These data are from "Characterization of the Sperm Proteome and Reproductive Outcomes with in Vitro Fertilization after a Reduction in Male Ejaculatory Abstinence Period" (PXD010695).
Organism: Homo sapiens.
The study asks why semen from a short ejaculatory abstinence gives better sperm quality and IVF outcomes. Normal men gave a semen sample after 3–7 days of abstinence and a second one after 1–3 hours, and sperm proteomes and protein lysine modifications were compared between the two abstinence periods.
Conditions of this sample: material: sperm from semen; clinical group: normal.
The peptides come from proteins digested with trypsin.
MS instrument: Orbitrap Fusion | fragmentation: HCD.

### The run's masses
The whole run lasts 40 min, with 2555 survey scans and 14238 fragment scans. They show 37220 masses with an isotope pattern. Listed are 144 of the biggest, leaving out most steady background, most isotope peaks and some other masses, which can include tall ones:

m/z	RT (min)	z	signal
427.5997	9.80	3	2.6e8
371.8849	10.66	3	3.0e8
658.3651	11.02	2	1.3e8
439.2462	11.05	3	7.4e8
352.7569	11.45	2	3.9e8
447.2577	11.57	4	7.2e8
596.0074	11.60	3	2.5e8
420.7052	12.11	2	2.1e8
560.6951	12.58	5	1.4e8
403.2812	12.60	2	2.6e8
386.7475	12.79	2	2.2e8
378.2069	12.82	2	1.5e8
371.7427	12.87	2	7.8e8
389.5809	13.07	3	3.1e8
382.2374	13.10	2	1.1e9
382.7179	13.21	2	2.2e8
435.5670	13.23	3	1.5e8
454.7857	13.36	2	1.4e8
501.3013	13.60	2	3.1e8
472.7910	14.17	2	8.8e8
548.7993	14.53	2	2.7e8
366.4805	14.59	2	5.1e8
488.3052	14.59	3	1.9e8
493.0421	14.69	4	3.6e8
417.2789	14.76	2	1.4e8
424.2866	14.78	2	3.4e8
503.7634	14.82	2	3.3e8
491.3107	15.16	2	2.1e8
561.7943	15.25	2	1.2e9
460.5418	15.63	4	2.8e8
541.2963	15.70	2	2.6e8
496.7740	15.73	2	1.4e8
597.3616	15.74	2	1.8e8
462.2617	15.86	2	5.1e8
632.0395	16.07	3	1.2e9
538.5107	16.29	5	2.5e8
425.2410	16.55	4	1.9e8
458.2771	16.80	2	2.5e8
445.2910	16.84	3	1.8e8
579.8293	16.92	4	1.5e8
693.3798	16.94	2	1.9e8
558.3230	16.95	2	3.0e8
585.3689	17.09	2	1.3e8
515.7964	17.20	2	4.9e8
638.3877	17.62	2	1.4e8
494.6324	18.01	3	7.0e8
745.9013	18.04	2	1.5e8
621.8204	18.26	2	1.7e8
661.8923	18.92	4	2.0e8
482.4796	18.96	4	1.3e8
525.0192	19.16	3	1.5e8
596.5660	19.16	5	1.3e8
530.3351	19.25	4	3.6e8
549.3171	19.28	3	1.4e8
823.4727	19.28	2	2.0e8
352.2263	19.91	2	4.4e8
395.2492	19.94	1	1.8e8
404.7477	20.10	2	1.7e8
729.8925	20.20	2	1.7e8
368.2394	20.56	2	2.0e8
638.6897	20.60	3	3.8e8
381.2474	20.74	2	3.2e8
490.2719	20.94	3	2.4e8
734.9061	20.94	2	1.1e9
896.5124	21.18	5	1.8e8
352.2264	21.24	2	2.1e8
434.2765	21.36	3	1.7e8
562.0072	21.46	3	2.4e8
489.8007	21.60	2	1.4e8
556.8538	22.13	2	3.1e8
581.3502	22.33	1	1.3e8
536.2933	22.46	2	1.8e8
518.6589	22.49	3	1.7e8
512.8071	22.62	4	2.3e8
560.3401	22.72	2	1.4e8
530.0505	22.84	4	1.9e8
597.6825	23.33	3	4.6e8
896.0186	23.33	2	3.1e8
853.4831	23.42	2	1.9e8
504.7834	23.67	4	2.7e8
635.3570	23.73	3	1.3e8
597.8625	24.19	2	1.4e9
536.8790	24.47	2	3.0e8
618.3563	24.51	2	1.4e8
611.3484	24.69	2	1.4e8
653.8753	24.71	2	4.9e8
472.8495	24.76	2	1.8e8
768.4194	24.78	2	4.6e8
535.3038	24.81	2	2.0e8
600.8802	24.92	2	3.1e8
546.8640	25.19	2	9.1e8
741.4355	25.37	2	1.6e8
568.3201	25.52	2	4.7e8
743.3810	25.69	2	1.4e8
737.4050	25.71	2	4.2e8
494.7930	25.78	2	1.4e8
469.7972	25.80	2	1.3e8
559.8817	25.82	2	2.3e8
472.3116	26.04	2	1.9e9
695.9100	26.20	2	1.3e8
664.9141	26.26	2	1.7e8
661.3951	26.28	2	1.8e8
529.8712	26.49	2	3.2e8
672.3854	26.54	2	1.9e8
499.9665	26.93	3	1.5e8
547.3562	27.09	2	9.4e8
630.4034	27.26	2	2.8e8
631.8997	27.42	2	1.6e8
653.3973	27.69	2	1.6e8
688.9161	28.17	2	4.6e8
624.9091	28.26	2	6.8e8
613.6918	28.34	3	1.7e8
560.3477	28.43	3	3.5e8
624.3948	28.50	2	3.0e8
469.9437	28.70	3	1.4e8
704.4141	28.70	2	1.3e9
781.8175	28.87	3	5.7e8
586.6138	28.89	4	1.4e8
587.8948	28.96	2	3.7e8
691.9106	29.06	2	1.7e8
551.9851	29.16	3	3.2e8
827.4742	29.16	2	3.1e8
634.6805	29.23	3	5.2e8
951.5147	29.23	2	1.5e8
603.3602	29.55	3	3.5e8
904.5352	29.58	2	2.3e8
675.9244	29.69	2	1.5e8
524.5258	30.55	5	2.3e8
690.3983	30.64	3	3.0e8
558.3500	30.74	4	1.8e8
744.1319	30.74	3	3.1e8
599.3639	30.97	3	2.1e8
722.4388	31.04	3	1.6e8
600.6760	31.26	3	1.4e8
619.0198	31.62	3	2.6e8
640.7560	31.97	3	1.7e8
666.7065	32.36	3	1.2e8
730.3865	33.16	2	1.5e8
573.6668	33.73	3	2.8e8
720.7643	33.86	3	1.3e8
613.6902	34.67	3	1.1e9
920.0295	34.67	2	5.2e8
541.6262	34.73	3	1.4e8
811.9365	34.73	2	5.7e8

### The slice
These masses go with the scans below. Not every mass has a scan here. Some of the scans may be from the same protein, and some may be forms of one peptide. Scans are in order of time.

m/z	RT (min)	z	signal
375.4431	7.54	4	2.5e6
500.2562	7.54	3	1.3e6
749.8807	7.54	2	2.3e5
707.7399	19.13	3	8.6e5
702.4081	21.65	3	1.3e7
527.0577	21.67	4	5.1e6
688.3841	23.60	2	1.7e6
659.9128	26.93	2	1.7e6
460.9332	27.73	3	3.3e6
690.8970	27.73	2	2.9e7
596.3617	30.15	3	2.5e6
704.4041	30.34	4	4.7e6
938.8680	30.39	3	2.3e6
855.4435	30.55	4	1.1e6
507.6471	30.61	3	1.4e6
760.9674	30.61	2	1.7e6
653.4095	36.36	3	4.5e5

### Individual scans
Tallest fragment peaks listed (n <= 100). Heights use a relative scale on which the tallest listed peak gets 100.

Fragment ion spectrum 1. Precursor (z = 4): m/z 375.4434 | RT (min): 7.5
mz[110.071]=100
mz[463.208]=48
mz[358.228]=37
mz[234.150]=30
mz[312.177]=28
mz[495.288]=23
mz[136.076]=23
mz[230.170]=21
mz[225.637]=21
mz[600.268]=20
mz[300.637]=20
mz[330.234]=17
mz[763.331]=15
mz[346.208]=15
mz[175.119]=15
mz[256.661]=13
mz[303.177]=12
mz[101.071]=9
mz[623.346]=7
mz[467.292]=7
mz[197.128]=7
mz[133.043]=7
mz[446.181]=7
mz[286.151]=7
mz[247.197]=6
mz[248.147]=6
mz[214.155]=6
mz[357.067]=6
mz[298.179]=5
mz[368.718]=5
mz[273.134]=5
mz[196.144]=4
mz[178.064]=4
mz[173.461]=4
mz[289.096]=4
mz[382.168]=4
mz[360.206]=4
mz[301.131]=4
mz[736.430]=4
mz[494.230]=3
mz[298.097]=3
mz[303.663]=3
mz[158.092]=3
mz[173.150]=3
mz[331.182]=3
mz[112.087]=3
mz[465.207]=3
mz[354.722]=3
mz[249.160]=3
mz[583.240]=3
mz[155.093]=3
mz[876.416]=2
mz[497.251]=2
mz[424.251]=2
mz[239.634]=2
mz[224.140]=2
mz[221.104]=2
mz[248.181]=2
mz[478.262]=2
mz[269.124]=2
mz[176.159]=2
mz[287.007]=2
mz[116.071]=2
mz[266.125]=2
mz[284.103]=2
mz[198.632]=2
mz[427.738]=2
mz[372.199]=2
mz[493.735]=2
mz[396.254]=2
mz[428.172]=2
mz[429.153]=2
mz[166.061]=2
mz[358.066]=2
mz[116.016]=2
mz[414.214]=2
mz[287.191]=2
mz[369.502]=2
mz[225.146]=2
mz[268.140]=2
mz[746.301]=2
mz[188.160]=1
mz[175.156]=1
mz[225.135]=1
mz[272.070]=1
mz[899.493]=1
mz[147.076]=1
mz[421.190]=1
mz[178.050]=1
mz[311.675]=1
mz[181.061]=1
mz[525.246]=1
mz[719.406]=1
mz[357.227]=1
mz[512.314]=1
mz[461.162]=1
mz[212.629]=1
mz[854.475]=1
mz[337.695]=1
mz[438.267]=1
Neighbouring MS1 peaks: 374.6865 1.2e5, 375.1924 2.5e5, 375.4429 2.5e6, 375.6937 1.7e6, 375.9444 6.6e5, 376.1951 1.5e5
Explained peaks: 110.071 = immonium H, 463.208 = y3, 358.228 = b1, 312.177 = b3(2+), 495.288 = b2, 136.076 = immonium Y, 230.170 = intact tag, 600.268 = y4, 300.637 = y4(2+), 330.234 = a1, 763.331 = y5, 175.119 = y1, 303.177 = y2, 101.071 = immonium Q, 623.346 = b3, 467.292 = a2, 133.043 = immonium C(cam), 446.181 = y3-NH3, 286.151 = y2-NH3, 248.147 = b2(2+), 368.718 = b4(2+), 273.134 = internal YH-CO, 289.096 = internal C[+57.0215]Q, 382.168 = y5(2+), 360.206 = b4-NH3(2+), 301.131 = internal YH, 736.430 = b4, 494.230 = y7-NH3(2+), 298.097 = internal HC[+57.0215], 303.663 = b3-NH3(2+), 158.092 = y1-NH3, 112.087 = immonium R-NH3, 583.240 = y4-NH3, 876.416 = y6, 239.634 = b2-NH3(2+), 478.262 = b2-NH3, 266.125 = internal HQ, 414.214 = internal LYH, 746.301 = y5-NH3, 899.493 = b5, 719.406 = b4-NH3, 461.162 = internal YHC[+57.0215]
Candidate sequences: {"[+229.1629]-QHQLYHC[+57.0215]QR": 0.99}
Source protein: Ciliary microtubule inner protein 2A (CIMIP2A, Q6J272)

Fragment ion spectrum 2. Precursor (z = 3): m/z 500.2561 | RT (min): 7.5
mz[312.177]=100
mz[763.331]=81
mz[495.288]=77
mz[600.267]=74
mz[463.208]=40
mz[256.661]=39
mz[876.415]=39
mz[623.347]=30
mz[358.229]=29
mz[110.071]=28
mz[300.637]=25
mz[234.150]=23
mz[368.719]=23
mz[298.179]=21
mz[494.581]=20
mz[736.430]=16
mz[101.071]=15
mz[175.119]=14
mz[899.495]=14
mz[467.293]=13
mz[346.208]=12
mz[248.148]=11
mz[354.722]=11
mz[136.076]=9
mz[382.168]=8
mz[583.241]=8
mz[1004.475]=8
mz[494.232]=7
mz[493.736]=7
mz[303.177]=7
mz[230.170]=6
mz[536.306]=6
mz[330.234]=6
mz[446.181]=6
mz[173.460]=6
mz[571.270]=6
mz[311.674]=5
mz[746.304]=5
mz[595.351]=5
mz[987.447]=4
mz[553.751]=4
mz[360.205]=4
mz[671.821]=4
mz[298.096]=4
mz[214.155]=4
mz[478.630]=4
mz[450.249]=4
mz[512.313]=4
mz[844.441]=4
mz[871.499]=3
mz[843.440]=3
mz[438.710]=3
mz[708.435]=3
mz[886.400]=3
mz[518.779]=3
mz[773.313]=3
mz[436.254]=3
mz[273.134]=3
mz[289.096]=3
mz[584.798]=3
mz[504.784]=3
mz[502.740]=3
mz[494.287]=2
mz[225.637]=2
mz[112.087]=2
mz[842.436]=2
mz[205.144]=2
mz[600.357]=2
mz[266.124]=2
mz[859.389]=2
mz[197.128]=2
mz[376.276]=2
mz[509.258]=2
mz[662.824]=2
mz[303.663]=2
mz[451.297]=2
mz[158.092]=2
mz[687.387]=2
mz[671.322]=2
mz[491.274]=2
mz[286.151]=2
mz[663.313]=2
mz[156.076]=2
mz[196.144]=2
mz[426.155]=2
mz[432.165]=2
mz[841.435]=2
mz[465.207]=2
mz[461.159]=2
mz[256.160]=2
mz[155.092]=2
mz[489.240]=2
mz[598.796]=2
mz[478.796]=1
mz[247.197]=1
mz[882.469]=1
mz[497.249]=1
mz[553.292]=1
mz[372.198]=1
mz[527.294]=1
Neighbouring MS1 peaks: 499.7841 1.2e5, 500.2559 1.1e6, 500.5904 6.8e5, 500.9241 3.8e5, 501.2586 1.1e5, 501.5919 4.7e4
Same neutral mass as scan 1, at another charge and at about the same time. Shared peaks include scan 1's y1, y2, y3, y4, y4(2+), y5, y5(2+) and y6.
Explained peaks: 312.177 = b3(2+), 763.331 = y5, 495.288 = b2, 600.267 = y4, 463.208 = y3, 876.415 = y6, 623.347 = b3, 358.229 = b1, 110.071 = immonium H, 300.637 = y4(2+), 368.719 = b4(2+), 494.581 = parent-NH3(3+), 736.430 = b4, 101.071 = immonium Q, 175.119 = y1, 899.495 = b5, 467.293 = a2, 248.148 = b2(2+), 136.076 = immonium Y, 382.168 = y5(2+), 583.241 = y4-NH3, 1004.475 = y7, 303.177 = y2, 230.170 = intact tag, 330.234 = a1, 446.181 = y3-NH3, 571.270 = y8(2+), 746.304 = y5-NH3, 595.351 = a3, 987.447 = y7-NH3, 360.205 = b4-NH3(2+), 298.096 = internal HC[+57.0215], 450.249 = b5(2+), 871.499 = a5, 438.710 = y6(2+), 708.435 = a4, 518.779 = b6(2+), 289.096 = internal C[+57.0215]Q, 502.740 = y7(2+), 112.087 = immonium R-NH3, 266.124 = internal HQ, 859.389 = y6-NH3, 662.824 = b8(2+), 303.663 = b3-NH3(2+), 158.092 = y1-NH3, 286.151 = y2-NH3, 426.155 = internal HC[+57.0215]Q, 461.159 = internal YHC[+57.0215], 598.796 = b7(2+), 882.469 = b5-NH3
Candidate sequences: {"[+229.1629]-QHQLYHC[+57.0215]QR": 0.99}
Source protein: Ciliary microtubule inner protein 2A (CIMIP2A, Q6J272)

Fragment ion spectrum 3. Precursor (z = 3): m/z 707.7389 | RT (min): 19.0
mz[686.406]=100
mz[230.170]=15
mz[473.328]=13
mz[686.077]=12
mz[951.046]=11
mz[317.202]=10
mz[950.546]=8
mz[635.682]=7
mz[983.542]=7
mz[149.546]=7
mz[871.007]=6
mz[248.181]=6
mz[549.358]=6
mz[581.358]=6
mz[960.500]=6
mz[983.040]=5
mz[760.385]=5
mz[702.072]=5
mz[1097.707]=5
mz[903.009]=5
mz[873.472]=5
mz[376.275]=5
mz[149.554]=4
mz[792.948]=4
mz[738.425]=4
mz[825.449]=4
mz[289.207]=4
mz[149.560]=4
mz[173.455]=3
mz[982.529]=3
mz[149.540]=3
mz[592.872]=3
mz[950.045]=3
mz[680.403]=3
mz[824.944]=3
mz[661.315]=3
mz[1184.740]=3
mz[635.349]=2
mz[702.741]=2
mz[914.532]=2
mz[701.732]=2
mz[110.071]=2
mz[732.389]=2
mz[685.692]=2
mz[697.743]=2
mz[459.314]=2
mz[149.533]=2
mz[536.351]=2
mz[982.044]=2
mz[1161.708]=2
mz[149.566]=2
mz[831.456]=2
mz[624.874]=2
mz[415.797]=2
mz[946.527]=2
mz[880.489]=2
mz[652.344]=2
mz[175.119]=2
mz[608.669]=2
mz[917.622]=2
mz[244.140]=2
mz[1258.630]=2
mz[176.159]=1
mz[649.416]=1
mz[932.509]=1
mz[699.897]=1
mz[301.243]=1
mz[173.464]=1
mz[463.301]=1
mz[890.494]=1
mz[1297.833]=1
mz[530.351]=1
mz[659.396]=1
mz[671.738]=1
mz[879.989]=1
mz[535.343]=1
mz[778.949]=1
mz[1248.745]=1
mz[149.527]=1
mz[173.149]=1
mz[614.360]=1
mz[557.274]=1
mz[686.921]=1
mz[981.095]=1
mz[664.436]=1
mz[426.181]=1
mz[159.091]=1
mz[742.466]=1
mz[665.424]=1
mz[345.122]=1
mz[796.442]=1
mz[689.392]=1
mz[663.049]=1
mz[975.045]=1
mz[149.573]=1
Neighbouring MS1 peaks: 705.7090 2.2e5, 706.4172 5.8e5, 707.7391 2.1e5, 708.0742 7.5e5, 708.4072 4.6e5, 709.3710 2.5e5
Explained peaks: 686.406 = parent-CH4SO(3+), 230.170 = intact tag, 473.328 = y2, 317.202 = b1, 871.007 = y12-CH4SO(2+), 549.358 = y6-CH4SO(2+), 581.358 = y6(2+), 960.500 = b7, 760.385 = b5, 702.072 = parent-NH3(3+), 1097.707 = y6-CH4SO, 903.009 = y12(2+), 873.472 = b6, 376.275 = y1, 825.449 = b11(2+) 13C, 289.207 = a1, 592.872 = y7-CH4SO(2+), 824.944 = b11(2+), 661.315 = b4, 1184.740 = y7-CH4SO, 701.732 = parent-H2O(3+), 732.389 = a5, 459.314 = y4(2+), 1161.708 = y6, 624.874 = y7(2+), 415.797 = y3(2+), 917.622 = y4, 932.509 = a7, 1297.833 = y8-CH4SO, 1248.745 = y7, 557.274 = internal PC[+57.0215]SVL, 345.122 = internal PC[+57.0215]S
Candidate sequences: {"[+229.1629]-SPC[+57.0215]SVLSPM[+15.9949]SK[+229.1629]PK[+229.1629]": 0.99}
Source protein: Ciliary microtubule inner protein 2A (CIMIP2A, Q6J272)

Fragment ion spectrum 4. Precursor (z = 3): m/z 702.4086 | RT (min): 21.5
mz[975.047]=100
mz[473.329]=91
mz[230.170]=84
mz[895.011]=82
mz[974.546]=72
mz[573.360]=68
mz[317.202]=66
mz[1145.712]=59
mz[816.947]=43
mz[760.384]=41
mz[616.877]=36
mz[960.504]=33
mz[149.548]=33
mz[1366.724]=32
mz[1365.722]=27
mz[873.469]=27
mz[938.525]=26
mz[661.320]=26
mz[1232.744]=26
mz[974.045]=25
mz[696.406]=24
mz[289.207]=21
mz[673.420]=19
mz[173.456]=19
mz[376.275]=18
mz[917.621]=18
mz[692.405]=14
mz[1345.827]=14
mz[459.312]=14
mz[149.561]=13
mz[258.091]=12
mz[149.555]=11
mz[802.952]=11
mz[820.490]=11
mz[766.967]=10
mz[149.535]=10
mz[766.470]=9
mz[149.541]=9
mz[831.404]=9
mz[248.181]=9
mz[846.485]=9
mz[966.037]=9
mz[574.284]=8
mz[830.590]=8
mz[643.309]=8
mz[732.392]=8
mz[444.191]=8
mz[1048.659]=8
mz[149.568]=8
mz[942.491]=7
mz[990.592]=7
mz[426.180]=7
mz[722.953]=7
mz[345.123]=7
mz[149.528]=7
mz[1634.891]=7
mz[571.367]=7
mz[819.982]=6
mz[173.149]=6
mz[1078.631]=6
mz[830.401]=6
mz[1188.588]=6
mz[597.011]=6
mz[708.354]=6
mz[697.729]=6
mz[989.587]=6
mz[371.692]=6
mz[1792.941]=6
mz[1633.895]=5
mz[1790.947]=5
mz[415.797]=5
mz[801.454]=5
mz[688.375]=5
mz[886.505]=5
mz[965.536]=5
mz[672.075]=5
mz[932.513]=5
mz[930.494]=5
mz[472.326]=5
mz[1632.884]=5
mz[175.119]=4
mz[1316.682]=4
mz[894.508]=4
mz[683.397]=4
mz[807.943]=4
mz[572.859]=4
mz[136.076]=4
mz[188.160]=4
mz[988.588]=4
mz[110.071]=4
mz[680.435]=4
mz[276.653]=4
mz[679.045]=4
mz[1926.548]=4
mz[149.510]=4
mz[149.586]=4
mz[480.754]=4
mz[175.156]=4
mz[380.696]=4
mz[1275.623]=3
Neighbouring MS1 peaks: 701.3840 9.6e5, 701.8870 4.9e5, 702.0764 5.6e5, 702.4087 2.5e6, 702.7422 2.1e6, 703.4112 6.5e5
Against scan 3, this peptide measures about 15.99 Da lighter. Recurring here: scan 3's b5, b6, b7, y1, y2, y3(2+), y4 and y4(2+). Moved by the same mass, divided by the ion's charge: that scan's b11(2+) to 816.947, y6 to 1145.712, y6(2+) to 573.360, y7 to 1232.744, y7(2+) to 616.877.
Explained peaks: 473.329 = y2, 230.170 = intact tag, 895.011 = y12(2+), 573.360 = y6(2+), 317.202 = b1, 1145.712 = y6, 816.947 = b11(2+), 760.384 = b5, 616.877 = y7(2+), 960.504 = b7, 873.469 = b6, 661.320 = b4, 1232.744 = y7, 696.406 = parent-H2O(3+), 289.207 = a1, 673.420 = y8(2+), 376.275 = y1, 917.621 = y4, 1345.827 = y8, 459.312 = y4(2+), 258.091 = internal PC[+57.0215], 766.967 = y10(2+) 13C, 766.470 = y10(2+), 846.485 = y11(2+), 574.284 = b3, 830.590 = y3, 643.309 = b4-H2O, 732.392 = a5, 444.191 = internal PC[+57.0215]SV, 1048.659 = y5, 942.491 = b7-H2O, 722.953 = y9(2+), 345.123 = internal PC[+57.0215]S, 1634.891 = b11 13C2, 1188.588 = b9, 597.011 = y12(3+), 1633.895 = b11 13C, 415.797 = y3(2+), 886.505 = y12-NH3(2+), 932.513 = a7, 1632.884 = b11, 807.943 = b11-H2O(2+), 1275.623 = b10
Candidate sequences: {"[+229.1629]-SPC[+57.0215]SVLSPMSK[+229.1629]PK[+229.1629]": 0.99}
Source protein: Ciliary microtubule inner protein 2A (CIMIP2A, Q6J272)

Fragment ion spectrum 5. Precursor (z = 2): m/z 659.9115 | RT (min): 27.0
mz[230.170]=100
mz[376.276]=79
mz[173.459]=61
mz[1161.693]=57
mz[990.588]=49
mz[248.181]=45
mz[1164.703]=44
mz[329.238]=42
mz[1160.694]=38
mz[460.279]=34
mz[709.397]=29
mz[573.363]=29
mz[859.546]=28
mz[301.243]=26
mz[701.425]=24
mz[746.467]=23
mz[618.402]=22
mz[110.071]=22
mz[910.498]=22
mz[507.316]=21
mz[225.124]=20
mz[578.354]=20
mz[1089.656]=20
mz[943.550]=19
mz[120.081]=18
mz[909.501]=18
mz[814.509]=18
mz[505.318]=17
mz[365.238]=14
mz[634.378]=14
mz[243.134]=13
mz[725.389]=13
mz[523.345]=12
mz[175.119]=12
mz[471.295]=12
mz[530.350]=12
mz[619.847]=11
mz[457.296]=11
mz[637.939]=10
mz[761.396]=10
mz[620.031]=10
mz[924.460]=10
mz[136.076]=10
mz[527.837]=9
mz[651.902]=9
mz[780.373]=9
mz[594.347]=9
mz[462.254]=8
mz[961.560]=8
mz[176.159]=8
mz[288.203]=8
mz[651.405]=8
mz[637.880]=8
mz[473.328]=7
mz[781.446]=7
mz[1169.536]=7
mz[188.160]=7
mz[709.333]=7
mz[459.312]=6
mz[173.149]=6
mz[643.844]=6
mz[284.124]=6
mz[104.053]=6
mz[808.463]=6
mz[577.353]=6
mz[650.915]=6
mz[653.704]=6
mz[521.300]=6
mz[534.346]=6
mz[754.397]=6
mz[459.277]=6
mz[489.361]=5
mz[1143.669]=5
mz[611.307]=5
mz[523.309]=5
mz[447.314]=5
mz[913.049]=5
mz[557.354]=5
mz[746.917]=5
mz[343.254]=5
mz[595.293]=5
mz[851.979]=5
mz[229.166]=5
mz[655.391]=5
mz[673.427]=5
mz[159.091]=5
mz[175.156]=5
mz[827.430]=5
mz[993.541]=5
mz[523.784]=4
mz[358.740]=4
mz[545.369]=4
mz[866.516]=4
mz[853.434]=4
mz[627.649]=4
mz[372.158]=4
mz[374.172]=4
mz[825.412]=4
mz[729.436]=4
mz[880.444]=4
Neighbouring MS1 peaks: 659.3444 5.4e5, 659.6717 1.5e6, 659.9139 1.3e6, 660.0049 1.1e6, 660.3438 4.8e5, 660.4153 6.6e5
Explained peaks: 230.170 = intact tag, 376.276 = y1, 990.588 = y6, 329.238 = b1, 460.279 = b2, 573.363 = b3, 859.546 = y5, 301.243 = a1, 701.425 = b4, 746.467 = y4, 618.402 = y3, 943.550 = b6, 814.509 = b5, 505.318 = y2, 651.902 = parent-NH3(2+) 13C, 651.405 = parent-NH3(2+), 104.053 = immonium M, 673.427 = a4, 545.369 = a3, 729.436 = y4-NH3
Candidate sequences: {"[+229.1629]-VMLQLEK[+229.1629]": 0.99}
Source protein: Inositol polyphosphate-5-phosphatase A (INPP5A, Q14642)

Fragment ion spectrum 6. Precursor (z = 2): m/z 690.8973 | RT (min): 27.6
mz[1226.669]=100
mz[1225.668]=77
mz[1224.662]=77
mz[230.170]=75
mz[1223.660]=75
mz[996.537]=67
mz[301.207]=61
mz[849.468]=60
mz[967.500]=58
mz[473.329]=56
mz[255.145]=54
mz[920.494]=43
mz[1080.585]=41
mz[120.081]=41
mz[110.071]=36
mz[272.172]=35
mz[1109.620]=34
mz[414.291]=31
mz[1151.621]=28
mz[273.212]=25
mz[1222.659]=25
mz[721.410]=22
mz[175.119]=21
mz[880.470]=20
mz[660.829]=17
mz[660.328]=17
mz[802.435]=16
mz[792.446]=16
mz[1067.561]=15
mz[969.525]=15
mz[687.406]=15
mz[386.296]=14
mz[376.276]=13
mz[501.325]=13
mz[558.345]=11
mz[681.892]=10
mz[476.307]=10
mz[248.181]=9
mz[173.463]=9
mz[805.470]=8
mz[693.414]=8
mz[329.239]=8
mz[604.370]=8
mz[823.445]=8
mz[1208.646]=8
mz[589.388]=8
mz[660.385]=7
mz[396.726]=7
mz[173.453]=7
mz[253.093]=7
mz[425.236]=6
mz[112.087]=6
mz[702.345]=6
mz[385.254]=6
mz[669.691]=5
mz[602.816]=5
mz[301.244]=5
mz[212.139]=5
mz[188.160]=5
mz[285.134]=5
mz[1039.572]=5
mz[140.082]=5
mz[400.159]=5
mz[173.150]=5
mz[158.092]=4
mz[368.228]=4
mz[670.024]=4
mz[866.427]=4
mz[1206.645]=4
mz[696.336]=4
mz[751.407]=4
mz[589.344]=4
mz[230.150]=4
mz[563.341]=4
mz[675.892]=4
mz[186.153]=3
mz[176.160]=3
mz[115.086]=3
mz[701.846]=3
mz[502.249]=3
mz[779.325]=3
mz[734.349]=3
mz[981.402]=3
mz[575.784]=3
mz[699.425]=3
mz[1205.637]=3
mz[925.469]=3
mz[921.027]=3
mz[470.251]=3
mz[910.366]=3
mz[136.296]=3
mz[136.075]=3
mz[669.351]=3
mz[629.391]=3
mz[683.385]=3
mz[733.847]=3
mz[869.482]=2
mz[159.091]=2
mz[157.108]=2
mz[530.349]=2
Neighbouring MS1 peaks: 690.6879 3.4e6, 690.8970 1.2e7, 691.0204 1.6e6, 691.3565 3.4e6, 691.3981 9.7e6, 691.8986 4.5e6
Explained peaks: 230.170 = intact tag, 996.537 = b8, 301.207 = b1, 849.468 = b7, 967.500 = y9, 473.329 = a3, 255.145 = y2-NH3, 1080.585 = y10, 120.081 = immonium F, 272.172 = y2, 1109.620 = b9, 414.291 = b2, 273.212 = a1, 721.410 = b5, 175.119 = y1, 880.470 = y8, 792.446 = b6, 386.296 = a2, 501.325 = b3, 558.345 = b4, 681.892 = parent-H2O(2+), 693.414 = a5, 823.445 = y7, 660.385 = y6, 112.087 = immonium R-NH3, 385.254 = y3, 158.092 = y1-NH3, 368.228 = y3-NH3, 589.344 = y5, 136.075 = immonium Y, 157.108 = y1-H2O, 530.349 = a4
Candidate sequences: {"[+229.1629]-AISGYAGFIPR": 0.99}
Source protein: Ciliary microtubule inner protein 2A (CIMIP2A, Q6J272)
Likely also present: [+229.1629]-VFITDDFHDM[+15.9949]MPK[+229.1629], charge 3, m/z 690.69; its peaks: 376.276 = y1, 476.307 = b2, 589.388 = b3, 604.370 = y3, 751.407 = y4, 805.470 = b5, 866.427 = y5, 920.494 = b6, 1067.561 = b7

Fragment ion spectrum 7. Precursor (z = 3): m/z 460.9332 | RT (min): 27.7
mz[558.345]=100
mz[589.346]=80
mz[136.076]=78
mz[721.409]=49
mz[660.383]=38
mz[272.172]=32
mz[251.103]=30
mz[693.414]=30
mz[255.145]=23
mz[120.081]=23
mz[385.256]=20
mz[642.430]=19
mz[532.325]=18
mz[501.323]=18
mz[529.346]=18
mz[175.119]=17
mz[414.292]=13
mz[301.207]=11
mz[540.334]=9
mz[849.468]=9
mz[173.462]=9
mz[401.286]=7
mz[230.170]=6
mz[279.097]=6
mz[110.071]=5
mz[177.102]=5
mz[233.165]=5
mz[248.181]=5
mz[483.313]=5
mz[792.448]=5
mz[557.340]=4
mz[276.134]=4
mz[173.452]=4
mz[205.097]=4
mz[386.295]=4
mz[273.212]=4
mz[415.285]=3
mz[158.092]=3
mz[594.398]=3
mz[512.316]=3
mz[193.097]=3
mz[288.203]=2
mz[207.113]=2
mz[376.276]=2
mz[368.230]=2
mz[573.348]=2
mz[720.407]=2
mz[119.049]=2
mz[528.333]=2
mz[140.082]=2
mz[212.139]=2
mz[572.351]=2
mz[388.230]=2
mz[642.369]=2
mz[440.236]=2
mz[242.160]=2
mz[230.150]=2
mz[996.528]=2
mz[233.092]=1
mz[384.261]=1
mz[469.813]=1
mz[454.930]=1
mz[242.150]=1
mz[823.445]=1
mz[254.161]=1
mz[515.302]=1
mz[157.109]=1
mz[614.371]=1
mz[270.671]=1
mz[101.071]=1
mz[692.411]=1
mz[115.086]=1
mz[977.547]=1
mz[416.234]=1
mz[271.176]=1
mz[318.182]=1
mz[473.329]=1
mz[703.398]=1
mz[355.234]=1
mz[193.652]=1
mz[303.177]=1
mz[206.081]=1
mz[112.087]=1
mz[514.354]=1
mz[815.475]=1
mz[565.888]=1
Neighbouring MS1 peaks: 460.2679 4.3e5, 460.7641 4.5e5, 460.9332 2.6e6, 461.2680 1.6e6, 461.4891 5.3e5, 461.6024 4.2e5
The same neutral mass as scan 6, at another charge and at about the same time. Shared peaks include scan 6's b7, b8, y1, y2, y3, y5, y6 and y7.
Explained peaks: 558.345 = b4, 589.346 = y5, 136.076 = immonium Y, 721.409 = b5, 660.383 = y6, 272.172 = y2, 693.414 = a5, 255.145 = y2-NH3, 120.081 = immonium F, 385.256 = y3, 532.325 = y4, 501.323 = b3, 175.119 = y1, 414.292 = b2, 301.207 = b1, 540.334 = b4-H2O, 849.468 = b7, 230.170 = intact tag, 177.102 = internal GF-CO, 483.313 = b3-H2O, 792.448 = b6, 276.134 = internal AGF, 205.097 = internal GF, 386.295 = a2, 273.212 = a1, 158.092 = y1-NH3, 368.230 = y3-NH3, 996.528 = b8, 454.930 = parent-H2O(3+), 823.445 = y7, 254.161 = y2-H2O, 515.302 = y4-NH3, 157.109 = y1-H2O, 318.182 = internal GFI, 473.329 = a3, 703.398 = b5-H2O, 112.087 = immonium R-NH3
Candidate sequences: {"[+229.1629]-AISGYAGFIPR": 0.99}
Source protein: Ciliary microtubule inner protein 2A (CIMIP2A, Q6J272)

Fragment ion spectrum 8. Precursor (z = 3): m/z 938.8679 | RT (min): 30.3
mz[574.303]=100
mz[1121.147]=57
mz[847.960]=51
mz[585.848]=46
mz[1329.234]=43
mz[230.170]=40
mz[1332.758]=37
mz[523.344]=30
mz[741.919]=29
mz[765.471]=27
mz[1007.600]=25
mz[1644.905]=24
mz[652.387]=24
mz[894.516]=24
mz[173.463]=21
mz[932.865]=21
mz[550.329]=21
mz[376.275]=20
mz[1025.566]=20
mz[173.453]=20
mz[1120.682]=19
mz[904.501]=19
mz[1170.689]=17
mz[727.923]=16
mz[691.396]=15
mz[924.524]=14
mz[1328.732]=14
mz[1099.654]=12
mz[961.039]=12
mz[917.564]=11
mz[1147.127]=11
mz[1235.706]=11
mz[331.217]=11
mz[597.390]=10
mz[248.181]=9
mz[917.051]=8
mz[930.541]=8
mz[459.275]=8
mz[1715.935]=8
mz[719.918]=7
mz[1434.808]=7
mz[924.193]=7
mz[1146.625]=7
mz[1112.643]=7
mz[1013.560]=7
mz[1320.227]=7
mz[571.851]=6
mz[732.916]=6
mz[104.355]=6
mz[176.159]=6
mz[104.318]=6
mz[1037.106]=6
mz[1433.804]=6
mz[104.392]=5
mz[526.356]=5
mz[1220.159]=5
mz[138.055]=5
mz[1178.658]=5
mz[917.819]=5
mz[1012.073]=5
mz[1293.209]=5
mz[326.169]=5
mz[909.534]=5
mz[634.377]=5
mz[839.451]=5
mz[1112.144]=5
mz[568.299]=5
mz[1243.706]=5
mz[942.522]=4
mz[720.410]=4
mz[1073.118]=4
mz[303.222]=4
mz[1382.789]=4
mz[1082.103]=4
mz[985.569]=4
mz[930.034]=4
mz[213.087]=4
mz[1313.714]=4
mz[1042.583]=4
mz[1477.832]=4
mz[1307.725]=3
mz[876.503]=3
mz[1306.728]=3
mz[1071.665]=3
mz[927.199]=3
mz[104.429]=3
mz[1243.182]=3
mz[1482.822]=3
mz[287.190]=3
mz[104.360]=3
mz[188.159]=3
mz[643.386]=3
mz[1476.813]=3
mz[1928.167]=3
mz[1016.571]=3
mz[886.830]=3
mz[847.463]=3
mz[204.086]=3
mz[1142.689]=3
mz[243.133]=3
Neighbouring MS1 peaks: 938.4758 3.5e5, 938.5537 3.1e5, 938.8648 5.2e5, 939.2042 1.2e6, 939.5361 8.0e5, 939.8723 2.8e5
Explained peaks: 574.303 = b3, 1121.147 = y16(2+), 847.960 = b12(2+), 585.848 = b7(2+), 230.170 = intact tag, 1332.758 = y9, 523.344 = y2, 741.919 = b10(2+), 765.471 = y4, 1007.600 = y6, 1644.905 = y12, 652.387 = y3, 894.516 = y5, 932.865 = parent-H2O(3+), 550.329 = b6(2+), 376.275 = y1, 1025.566 = b15(2+), 1120.682 = y7, 904.501 = b13(2+), 1170.689 = b7, 691.396 = b9(2+), 1099.654 = b6, 961.039 = b14(2+), 1147.127 = b17(2+) 13C, 1235.706 = y8, 331.217 = b1, 597.390 = internal PAK[+229.1629]A, 459.275 = b2, 1715.935 = y13, 1434.808 = y10 13C, 1146.625 = b17(2+), 1112.643 = y16-NH3(2+), 732.916 = b10-H2O(2+), 1037.106 = y14(2+), 1433.804 = y10, 526.356 = internal PAK[+229.1629], 1220.159 = b18(2+), 1178.658 = y17(2+), 326.169 = internal PDI, 634.377 = b8(2+), 839.451 = b12-NH3(2+), 1112.144 = y16-H2O(2+), 568.299 = internal PDILE, 303.222 = a1, 1082.103 = b16(2+), 213.087 = internal DP, 876.503 = y5-H2O, 1482.822 = b10, 1142.689 = a7, 243.133 = internal LE
Candidate sequences: {"[+229.1629]-TQDPAK[+229.1629]APNTPDILEIEFK[+229.1629]": 0.99}
Source protein: Argininosuccinate synthase (ASS1, P00966)

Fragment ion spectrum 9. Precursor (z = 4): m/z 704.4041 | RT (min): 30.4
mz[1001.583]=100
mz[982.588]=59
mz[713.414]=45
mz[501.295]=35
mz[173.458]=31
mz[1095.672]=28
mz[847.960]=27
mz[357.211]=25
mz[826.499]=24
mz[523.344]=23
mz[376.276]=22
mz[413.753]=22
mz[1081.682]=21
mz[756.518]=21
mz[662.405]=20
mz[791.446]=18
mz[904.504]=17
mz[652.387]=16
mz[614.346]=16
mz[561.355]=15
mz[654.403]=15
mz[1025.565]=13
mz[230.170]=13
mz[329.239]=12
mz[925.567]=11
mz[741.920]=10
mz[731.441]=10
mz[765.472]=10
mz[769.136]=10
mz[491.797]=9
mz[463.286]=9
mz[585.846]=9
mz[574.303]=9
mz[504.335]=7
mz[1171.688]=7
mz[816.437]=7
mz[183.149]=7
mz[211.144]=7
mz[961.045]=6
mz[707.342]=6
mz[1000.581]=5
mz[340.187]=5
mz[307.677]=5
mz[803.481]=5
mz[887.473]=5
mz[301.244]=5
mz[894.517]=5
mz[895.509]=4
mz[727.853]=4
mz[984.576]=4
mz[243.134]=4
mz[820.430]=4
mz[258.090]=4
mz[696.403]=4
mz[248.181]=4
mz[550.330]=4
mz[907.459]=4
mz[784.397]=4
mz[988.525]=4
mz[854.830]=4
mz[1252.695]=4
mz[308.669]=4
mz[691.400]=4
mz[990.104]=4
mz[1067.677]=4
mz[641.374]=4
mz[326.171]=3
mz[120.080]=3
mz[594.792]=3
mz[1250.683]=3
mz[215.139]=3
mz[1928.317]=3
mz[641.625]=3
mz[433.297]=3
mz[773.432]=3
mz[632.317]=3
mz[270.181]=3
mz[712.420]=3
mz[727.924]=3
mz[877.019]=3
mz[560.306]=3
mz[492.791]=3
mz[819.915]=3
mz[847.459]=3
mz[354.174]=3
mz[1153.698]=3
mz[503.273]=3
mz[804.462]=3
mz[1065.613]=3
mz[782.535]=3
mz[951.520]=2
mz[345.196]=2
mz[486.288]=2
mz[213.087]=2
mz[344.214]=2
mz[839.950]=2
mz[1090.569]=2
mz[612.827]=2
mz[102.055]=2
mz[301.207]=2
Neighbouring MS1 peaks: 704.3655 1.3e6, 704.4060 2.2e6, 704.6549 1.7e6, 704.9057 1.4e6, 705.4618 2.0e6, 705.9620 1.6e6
The same neutral mass as scan 8, at another charge and at about the same time. The peaks in common include scan 8's b13(2+), b14(2+), b15(2+), y1, y2, y3, y4 and y5.
Explained peaks: 847.960 = b12(2+), 523.344 = y2, 376.276 = y1, 904.504 = b13(2+), 652.387 = y3, 1025.565 = b15(2+), 230.170 = intact tag, 741.920 = b10(2+), 765.472 = y4, 585.846 = b7(2+), 574.303 = b3, 961.045 = b14(2+), 894.517 = y5, 550.330 = b6(2+), 691.400 = b9(2+), 120.080 = immonium F, 102.055 = immonium E
Candidate sequences: {"[+229.1629]-TQDPAK[+229.1629]APNTPDILEIEFK[+229.1629]": 0.99}
Source protein: Argininosuccinate synthase (ASS1, P00966)
Likely also present: [+229.1629]-AVC[+57.0215]M[+15.9949]LSNTTAIAEAWAR, charge 3, m/z 704.03; its peaks: 503.273 = y4, 560.306 = b3, 632.317 = y5, 707.342 = b4, 816.437 = y7, 820.430 = b5, 887.473 = y8, 907.459 = b6, 988.525 = y9

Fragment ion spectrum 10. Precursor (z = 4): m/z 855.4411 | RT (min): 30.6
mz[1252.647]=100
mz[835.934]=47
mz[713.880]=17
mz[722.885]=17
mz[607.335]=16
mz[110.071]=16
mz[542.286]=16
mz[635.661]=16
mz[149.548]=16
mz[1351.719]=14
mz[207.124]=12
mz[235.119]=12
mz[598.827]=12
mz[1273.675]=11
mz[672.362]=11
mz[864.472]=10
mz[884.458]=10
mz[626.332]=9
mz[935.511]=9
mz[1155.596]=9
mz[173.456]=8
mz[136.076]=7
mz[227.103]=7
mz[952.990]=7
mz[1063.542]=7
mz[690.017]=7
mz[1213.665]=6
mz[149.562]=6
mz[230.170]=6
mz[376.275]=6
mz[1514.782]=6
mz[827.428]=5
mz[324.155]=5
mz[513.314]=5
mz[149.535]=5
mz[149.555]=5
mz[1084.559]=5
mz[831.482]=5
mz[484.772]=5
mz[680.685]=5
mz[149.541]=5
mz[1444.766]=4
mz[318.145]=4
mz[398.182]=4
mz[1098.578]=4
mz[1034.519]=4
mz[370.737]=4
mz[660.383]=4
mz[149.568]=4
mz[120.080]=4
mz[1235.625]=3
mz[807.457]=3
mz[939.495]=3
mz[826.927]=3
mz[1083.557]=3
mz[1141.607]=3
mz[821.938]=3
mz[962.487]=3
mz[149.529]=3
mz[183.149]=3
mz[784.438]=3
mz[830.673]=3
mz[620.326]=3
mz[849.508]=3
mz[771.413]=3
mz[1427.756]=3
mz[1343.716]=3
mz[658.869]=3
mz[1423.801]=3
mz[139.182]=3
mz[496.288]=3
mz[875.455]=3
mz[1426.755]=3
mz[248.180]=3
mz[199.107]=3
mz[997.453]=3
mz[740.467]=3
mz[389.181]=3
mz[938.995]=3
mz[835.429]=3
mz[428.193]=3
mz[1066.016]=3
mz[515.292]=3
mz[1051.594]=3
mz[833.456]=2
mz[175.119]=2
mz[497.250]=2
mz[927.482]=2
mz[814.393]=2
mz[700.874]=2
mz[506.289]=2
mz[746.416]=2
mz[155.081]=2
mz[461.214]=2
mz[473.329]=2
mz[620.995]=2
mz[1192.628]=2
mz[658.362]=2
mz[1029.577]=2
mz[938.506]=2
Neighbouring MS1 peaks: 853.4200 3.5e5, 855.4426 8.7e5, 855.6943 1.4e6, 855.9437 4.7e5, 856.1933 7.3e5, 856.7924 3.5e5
Explained peaks: 1252.647 = y11, 835.934 = b12(2+), 713.880 = b10-H2O(2+), 722.885 = b10(2+), 110.071 = immonium H, 542.286 = b7(2+), 635.661 = b14(3+), 1351.719 = y12, 207.124 = internal PH-CO, 235.119 = internal PH, 598.827 = b8(2+), 672.362 = b9(2+), 864.472 = y7, 884.458 = b13(2+), 935.511 = y8, 1155.596 = y10, 136.076 = immonium Y, 227.103 = b2-H2O, 952.990 = b14(2+), 690.017 = b15(3+), 230.170 = intact tag, 1514.782 = y13, 827.428 = b12-NH3(2+), 324.155 = internal PEP, 513.314 = y4, 831.482 = b5, 484.772 = b6(2+), 1444.766 = b10, 318.145 = internal PGY, 398.182 = internal PHY, 1098.578 = y9, 1034.519 = b15(2+), 660.383 = y5, 120.080 = immonium F, 1235.625 = y11-NH3, 807.457 = y6, 826.927 = b12-H2O(2+), 1083.557 = b7, 771.413 = b11(2+), 1427.756 = b10-H2O 13C, 1343.716 = b9, 496.288 = y4-NH3, 875.455 = b13-H2O(2+), 1426.755 = b10-H2O, 199.107 = internal TP, 389.181 = internal PGYA, 175.119 = y1, 497.250 = internal PHYV, 155.081 = internal PG, 461.214 = internal PEPH
Candidate sequences: {"[+42.0106]-TTTQK[+229.1629]HDLFTPEPHYVPGYAGFFPQLR": 0.99}
Source protein: Ciliary microtubule inner protein 2A (CIMIP2A, Q6J272)

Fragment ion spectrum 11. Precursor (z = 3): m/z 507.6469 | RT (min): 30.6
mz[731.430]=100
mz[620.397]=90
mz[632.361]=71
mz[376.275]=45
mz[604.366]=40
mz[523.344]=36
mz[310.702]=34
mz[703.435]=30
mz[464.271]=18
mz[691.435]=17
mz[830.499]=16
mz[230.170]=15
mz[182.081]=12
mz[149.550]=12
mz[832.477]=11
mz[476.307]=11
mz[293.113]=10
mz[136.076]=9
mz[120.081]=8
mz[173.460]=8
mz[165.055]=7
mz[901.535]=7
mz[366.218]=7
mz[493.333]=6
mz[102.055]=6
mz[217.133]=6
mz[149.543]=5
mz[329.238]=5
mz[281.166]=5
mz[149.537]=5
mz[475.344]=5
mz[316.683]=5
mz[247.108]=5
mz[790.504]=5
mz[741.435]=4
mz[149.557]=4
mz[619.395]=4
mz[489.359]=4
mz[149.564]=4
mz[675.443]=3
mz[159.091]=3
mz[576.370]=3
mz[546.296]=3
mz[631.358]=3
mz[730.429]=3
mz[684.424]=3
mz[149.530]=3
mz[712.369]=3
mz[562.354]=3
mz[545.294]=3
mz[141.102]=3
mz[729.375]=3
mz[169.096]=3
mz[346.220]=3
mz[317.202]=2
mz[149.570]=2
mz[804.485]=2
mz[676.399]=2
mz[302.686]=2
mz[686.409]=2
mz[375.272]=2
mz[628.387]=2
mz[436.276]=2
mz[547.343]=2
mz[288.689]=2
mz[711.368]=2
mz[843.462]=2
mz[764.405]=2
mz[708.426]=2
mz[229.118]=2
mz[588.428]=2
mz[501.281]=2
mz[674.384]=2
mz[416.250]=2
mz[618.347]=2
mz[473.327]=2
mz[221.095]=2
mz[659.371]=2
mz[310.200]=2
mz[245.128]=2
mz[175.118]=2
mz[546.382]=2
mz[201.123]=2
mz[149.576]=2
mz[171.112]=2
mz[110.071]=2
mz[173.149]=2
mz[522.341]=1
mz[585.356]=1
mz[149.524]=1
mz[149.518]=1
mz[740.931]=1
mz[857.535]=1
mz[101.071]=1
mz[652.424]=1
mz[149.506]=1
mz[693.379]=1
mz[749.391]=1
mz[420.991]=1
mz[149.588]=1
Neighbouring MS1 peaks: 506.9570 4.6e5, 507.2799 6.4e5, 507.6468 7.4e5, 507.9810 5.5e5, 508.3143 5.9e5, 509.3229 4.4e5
Explained peaks: 731.430 = b5, 620.397 = y3, 632.361 = b4, 376.275 = y1, 604.366 = a4, 523.344 = y2, 310.702 = y3(2+), 703.435 = a5, 464.271 = b2, 691.435 = y4, 830.499 = b6, 230.170 = intact tag, 120.081 = immonium F, 901.535 = b7, 217.133 = internal FP-CO, 790.504 = y5, 141.102 = internal PA-CO, 169.096 = internal PA, 346.220 = y4(2+), 317.202 = b1, 436.276 = a2, 245.128 = internal FP, 171.112 = internal AV
Candidate sequences: {"[+229.1629]-SFPAVVAPFK[+229.1629]": 0.99}
Source protein: Glycine--tRNA ligase (GARS1, P41250)

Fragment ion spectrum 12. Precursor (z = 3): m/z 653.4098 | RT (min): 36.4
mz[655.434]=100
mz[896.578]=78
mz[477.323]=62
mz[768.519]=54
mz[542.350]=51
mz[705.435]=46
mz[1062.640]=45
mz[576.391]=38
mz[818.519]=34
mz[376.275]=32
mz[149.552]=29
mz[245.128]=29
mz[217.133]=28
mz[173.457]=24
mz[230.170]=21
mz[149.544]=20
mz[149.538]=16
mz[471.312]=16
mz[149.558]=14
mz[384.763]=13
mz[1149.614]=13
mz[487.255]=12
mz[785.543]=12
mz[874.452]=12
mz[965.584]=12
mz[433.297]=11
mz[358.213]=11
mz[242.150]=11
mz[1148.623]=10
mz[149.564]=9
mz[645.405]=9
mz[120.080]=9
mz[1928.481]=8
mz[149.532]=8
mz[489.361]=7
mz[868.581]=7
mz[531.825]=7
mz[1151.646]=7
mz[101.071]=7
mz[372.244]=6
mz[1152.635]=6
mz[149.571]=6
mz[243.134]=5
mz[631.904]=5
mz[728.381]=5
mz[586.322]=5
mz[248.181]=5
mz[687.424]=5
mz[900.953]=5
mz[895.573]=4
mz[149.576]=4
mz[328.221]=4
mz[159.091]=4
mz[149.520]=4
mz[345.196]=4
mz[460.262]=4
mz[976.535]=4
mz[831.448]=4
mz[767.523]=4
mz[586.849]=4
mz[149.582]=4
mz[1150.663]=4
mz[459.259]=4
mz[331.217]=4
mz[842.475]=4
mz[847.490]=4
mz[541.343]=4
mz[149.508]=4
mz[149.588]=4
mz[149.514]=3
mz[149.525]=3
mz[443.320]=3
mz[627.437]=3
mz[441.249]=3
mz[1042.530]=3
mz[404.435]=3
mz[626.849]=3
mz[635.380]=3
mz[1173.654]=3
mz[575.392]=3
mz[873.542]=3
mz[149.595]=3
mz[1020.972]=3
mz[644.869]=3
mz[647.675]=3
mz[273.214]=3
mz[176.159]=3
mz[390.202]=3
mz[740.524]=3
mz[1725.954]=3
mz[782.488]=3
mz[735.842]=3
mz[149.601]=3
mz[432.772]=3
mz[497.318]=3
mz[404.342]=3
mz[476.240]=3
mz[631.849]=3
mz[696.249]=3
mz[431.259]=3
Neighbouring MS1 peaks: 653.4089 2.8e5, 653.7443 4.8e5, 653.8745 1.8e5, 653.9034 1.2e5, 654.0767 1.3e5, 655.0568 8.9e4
Explained peaks: 655.434 = b5, 896.578 = b7, 477.323 = y2, 768.519 = b6, 542.350 = b4, 705.435 = y4, 1062.640 = y7, 576.391 = y3, 818.519 = y5, 376.275 = y1, 245.128 = internal PF, 217.133 = internal PF-CO, 230.170 = intact tag, 471.312 = b3, 487.255 = internal PFLE, 965.584 = y6, 358.213 = internal PFL, 242.150 = internal LQ, 120.080 = immonium F, 868.581 = a7, 531.825 = y7(2+), 101.071 = immonium Q, 372.244 = b2, 243.134 = internal LE, 586.322 = internal PFLEV, 687.424 = y4-H2O, 586.849 = y8-H2O(2+), 443.320 = a3, 627.437 = a5, 273.214 = a1, 390.202 = internal FLE, 740.524 = a6
Candidate sequences: {"[+229.1629]-AAVALLQPFLEVTK[+229.1629]": 0.99}
Source protein: L-xylulose reductase (DCXR, Q7Z4W1)

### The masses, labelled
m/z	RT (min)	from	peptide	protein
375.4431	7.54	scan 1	[+229.1629]-QHQLYHC[+57.0215]QR	CIMIP2A
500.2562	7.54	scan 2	[+229.1629]-QHQLYHC[+57.0215]QR	CIMIP2A
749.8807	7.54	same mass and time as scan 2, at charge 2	[+229.1629]-QHQLYHC[+57.0215]QR	CIMIP2A
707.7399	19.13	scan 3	[+229.1629]-SPC[+57.0215]SVLSPM[+15.9949]SK[+229.1629]PK[+229.1629]	CIMIP2A
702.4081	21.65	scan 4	[+229.1629]-SPC[+57.0215]SVLSPMSK[+229.1629]PK[+229.1629]	CIMIP2A
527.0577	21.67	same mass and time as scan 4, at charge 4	[+229.1629]-SPC[+57.0215]SVLSPMSK[+229.1629]PK[+229.1629]	CIMIP2A
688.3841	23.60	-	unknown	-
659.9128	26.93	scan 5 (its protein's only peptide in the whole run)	[+229.1629]-VMLQLEK[+229.1629]	INPP5A (rests on one peptide)
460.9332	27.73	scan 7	[+229.1629]-AISGYAGFIPR	CIMIP2A
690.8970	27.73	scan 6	[+229.1629]-AISGYAGFIPR	CIMIP2A
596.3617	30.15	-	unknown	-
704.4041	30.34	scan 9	[+229.1629]-TQDPAK[+229.1629]APNTPDILEIEFK[+229.1629]	ASS1
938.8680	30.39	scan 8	[+229.1629]-TQDPAK[+229.1629]APNTPDILEIEFK[+229.1629]	ASS1
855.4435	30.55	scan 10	[+42.0106]-TTTQK[+229.1629]HDLFTPEPHYVPGYAGFFPQLR	CIMIP2A
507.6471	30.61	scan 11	[+229.1629]-SFPAVVAPFK[+229.1629]	GARS1
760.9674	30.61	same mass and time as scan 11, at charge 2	[+229.1629]-SFPAVVAPFK[+229.1629]	GARS1
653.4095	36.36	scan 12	[+229.1629]-AAVALLQPFLEVTK[+229.1629]	DCXR

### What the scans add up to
- Scans 1, 2, 3, 4, 6, 7 and 10: 4 peptides of Ciliary microtubule inner protein 2A (CIMIP2A, Q6J272). These scans cover residues 2-28, 51-63, 172-180 and 215-225 of its 317 residues.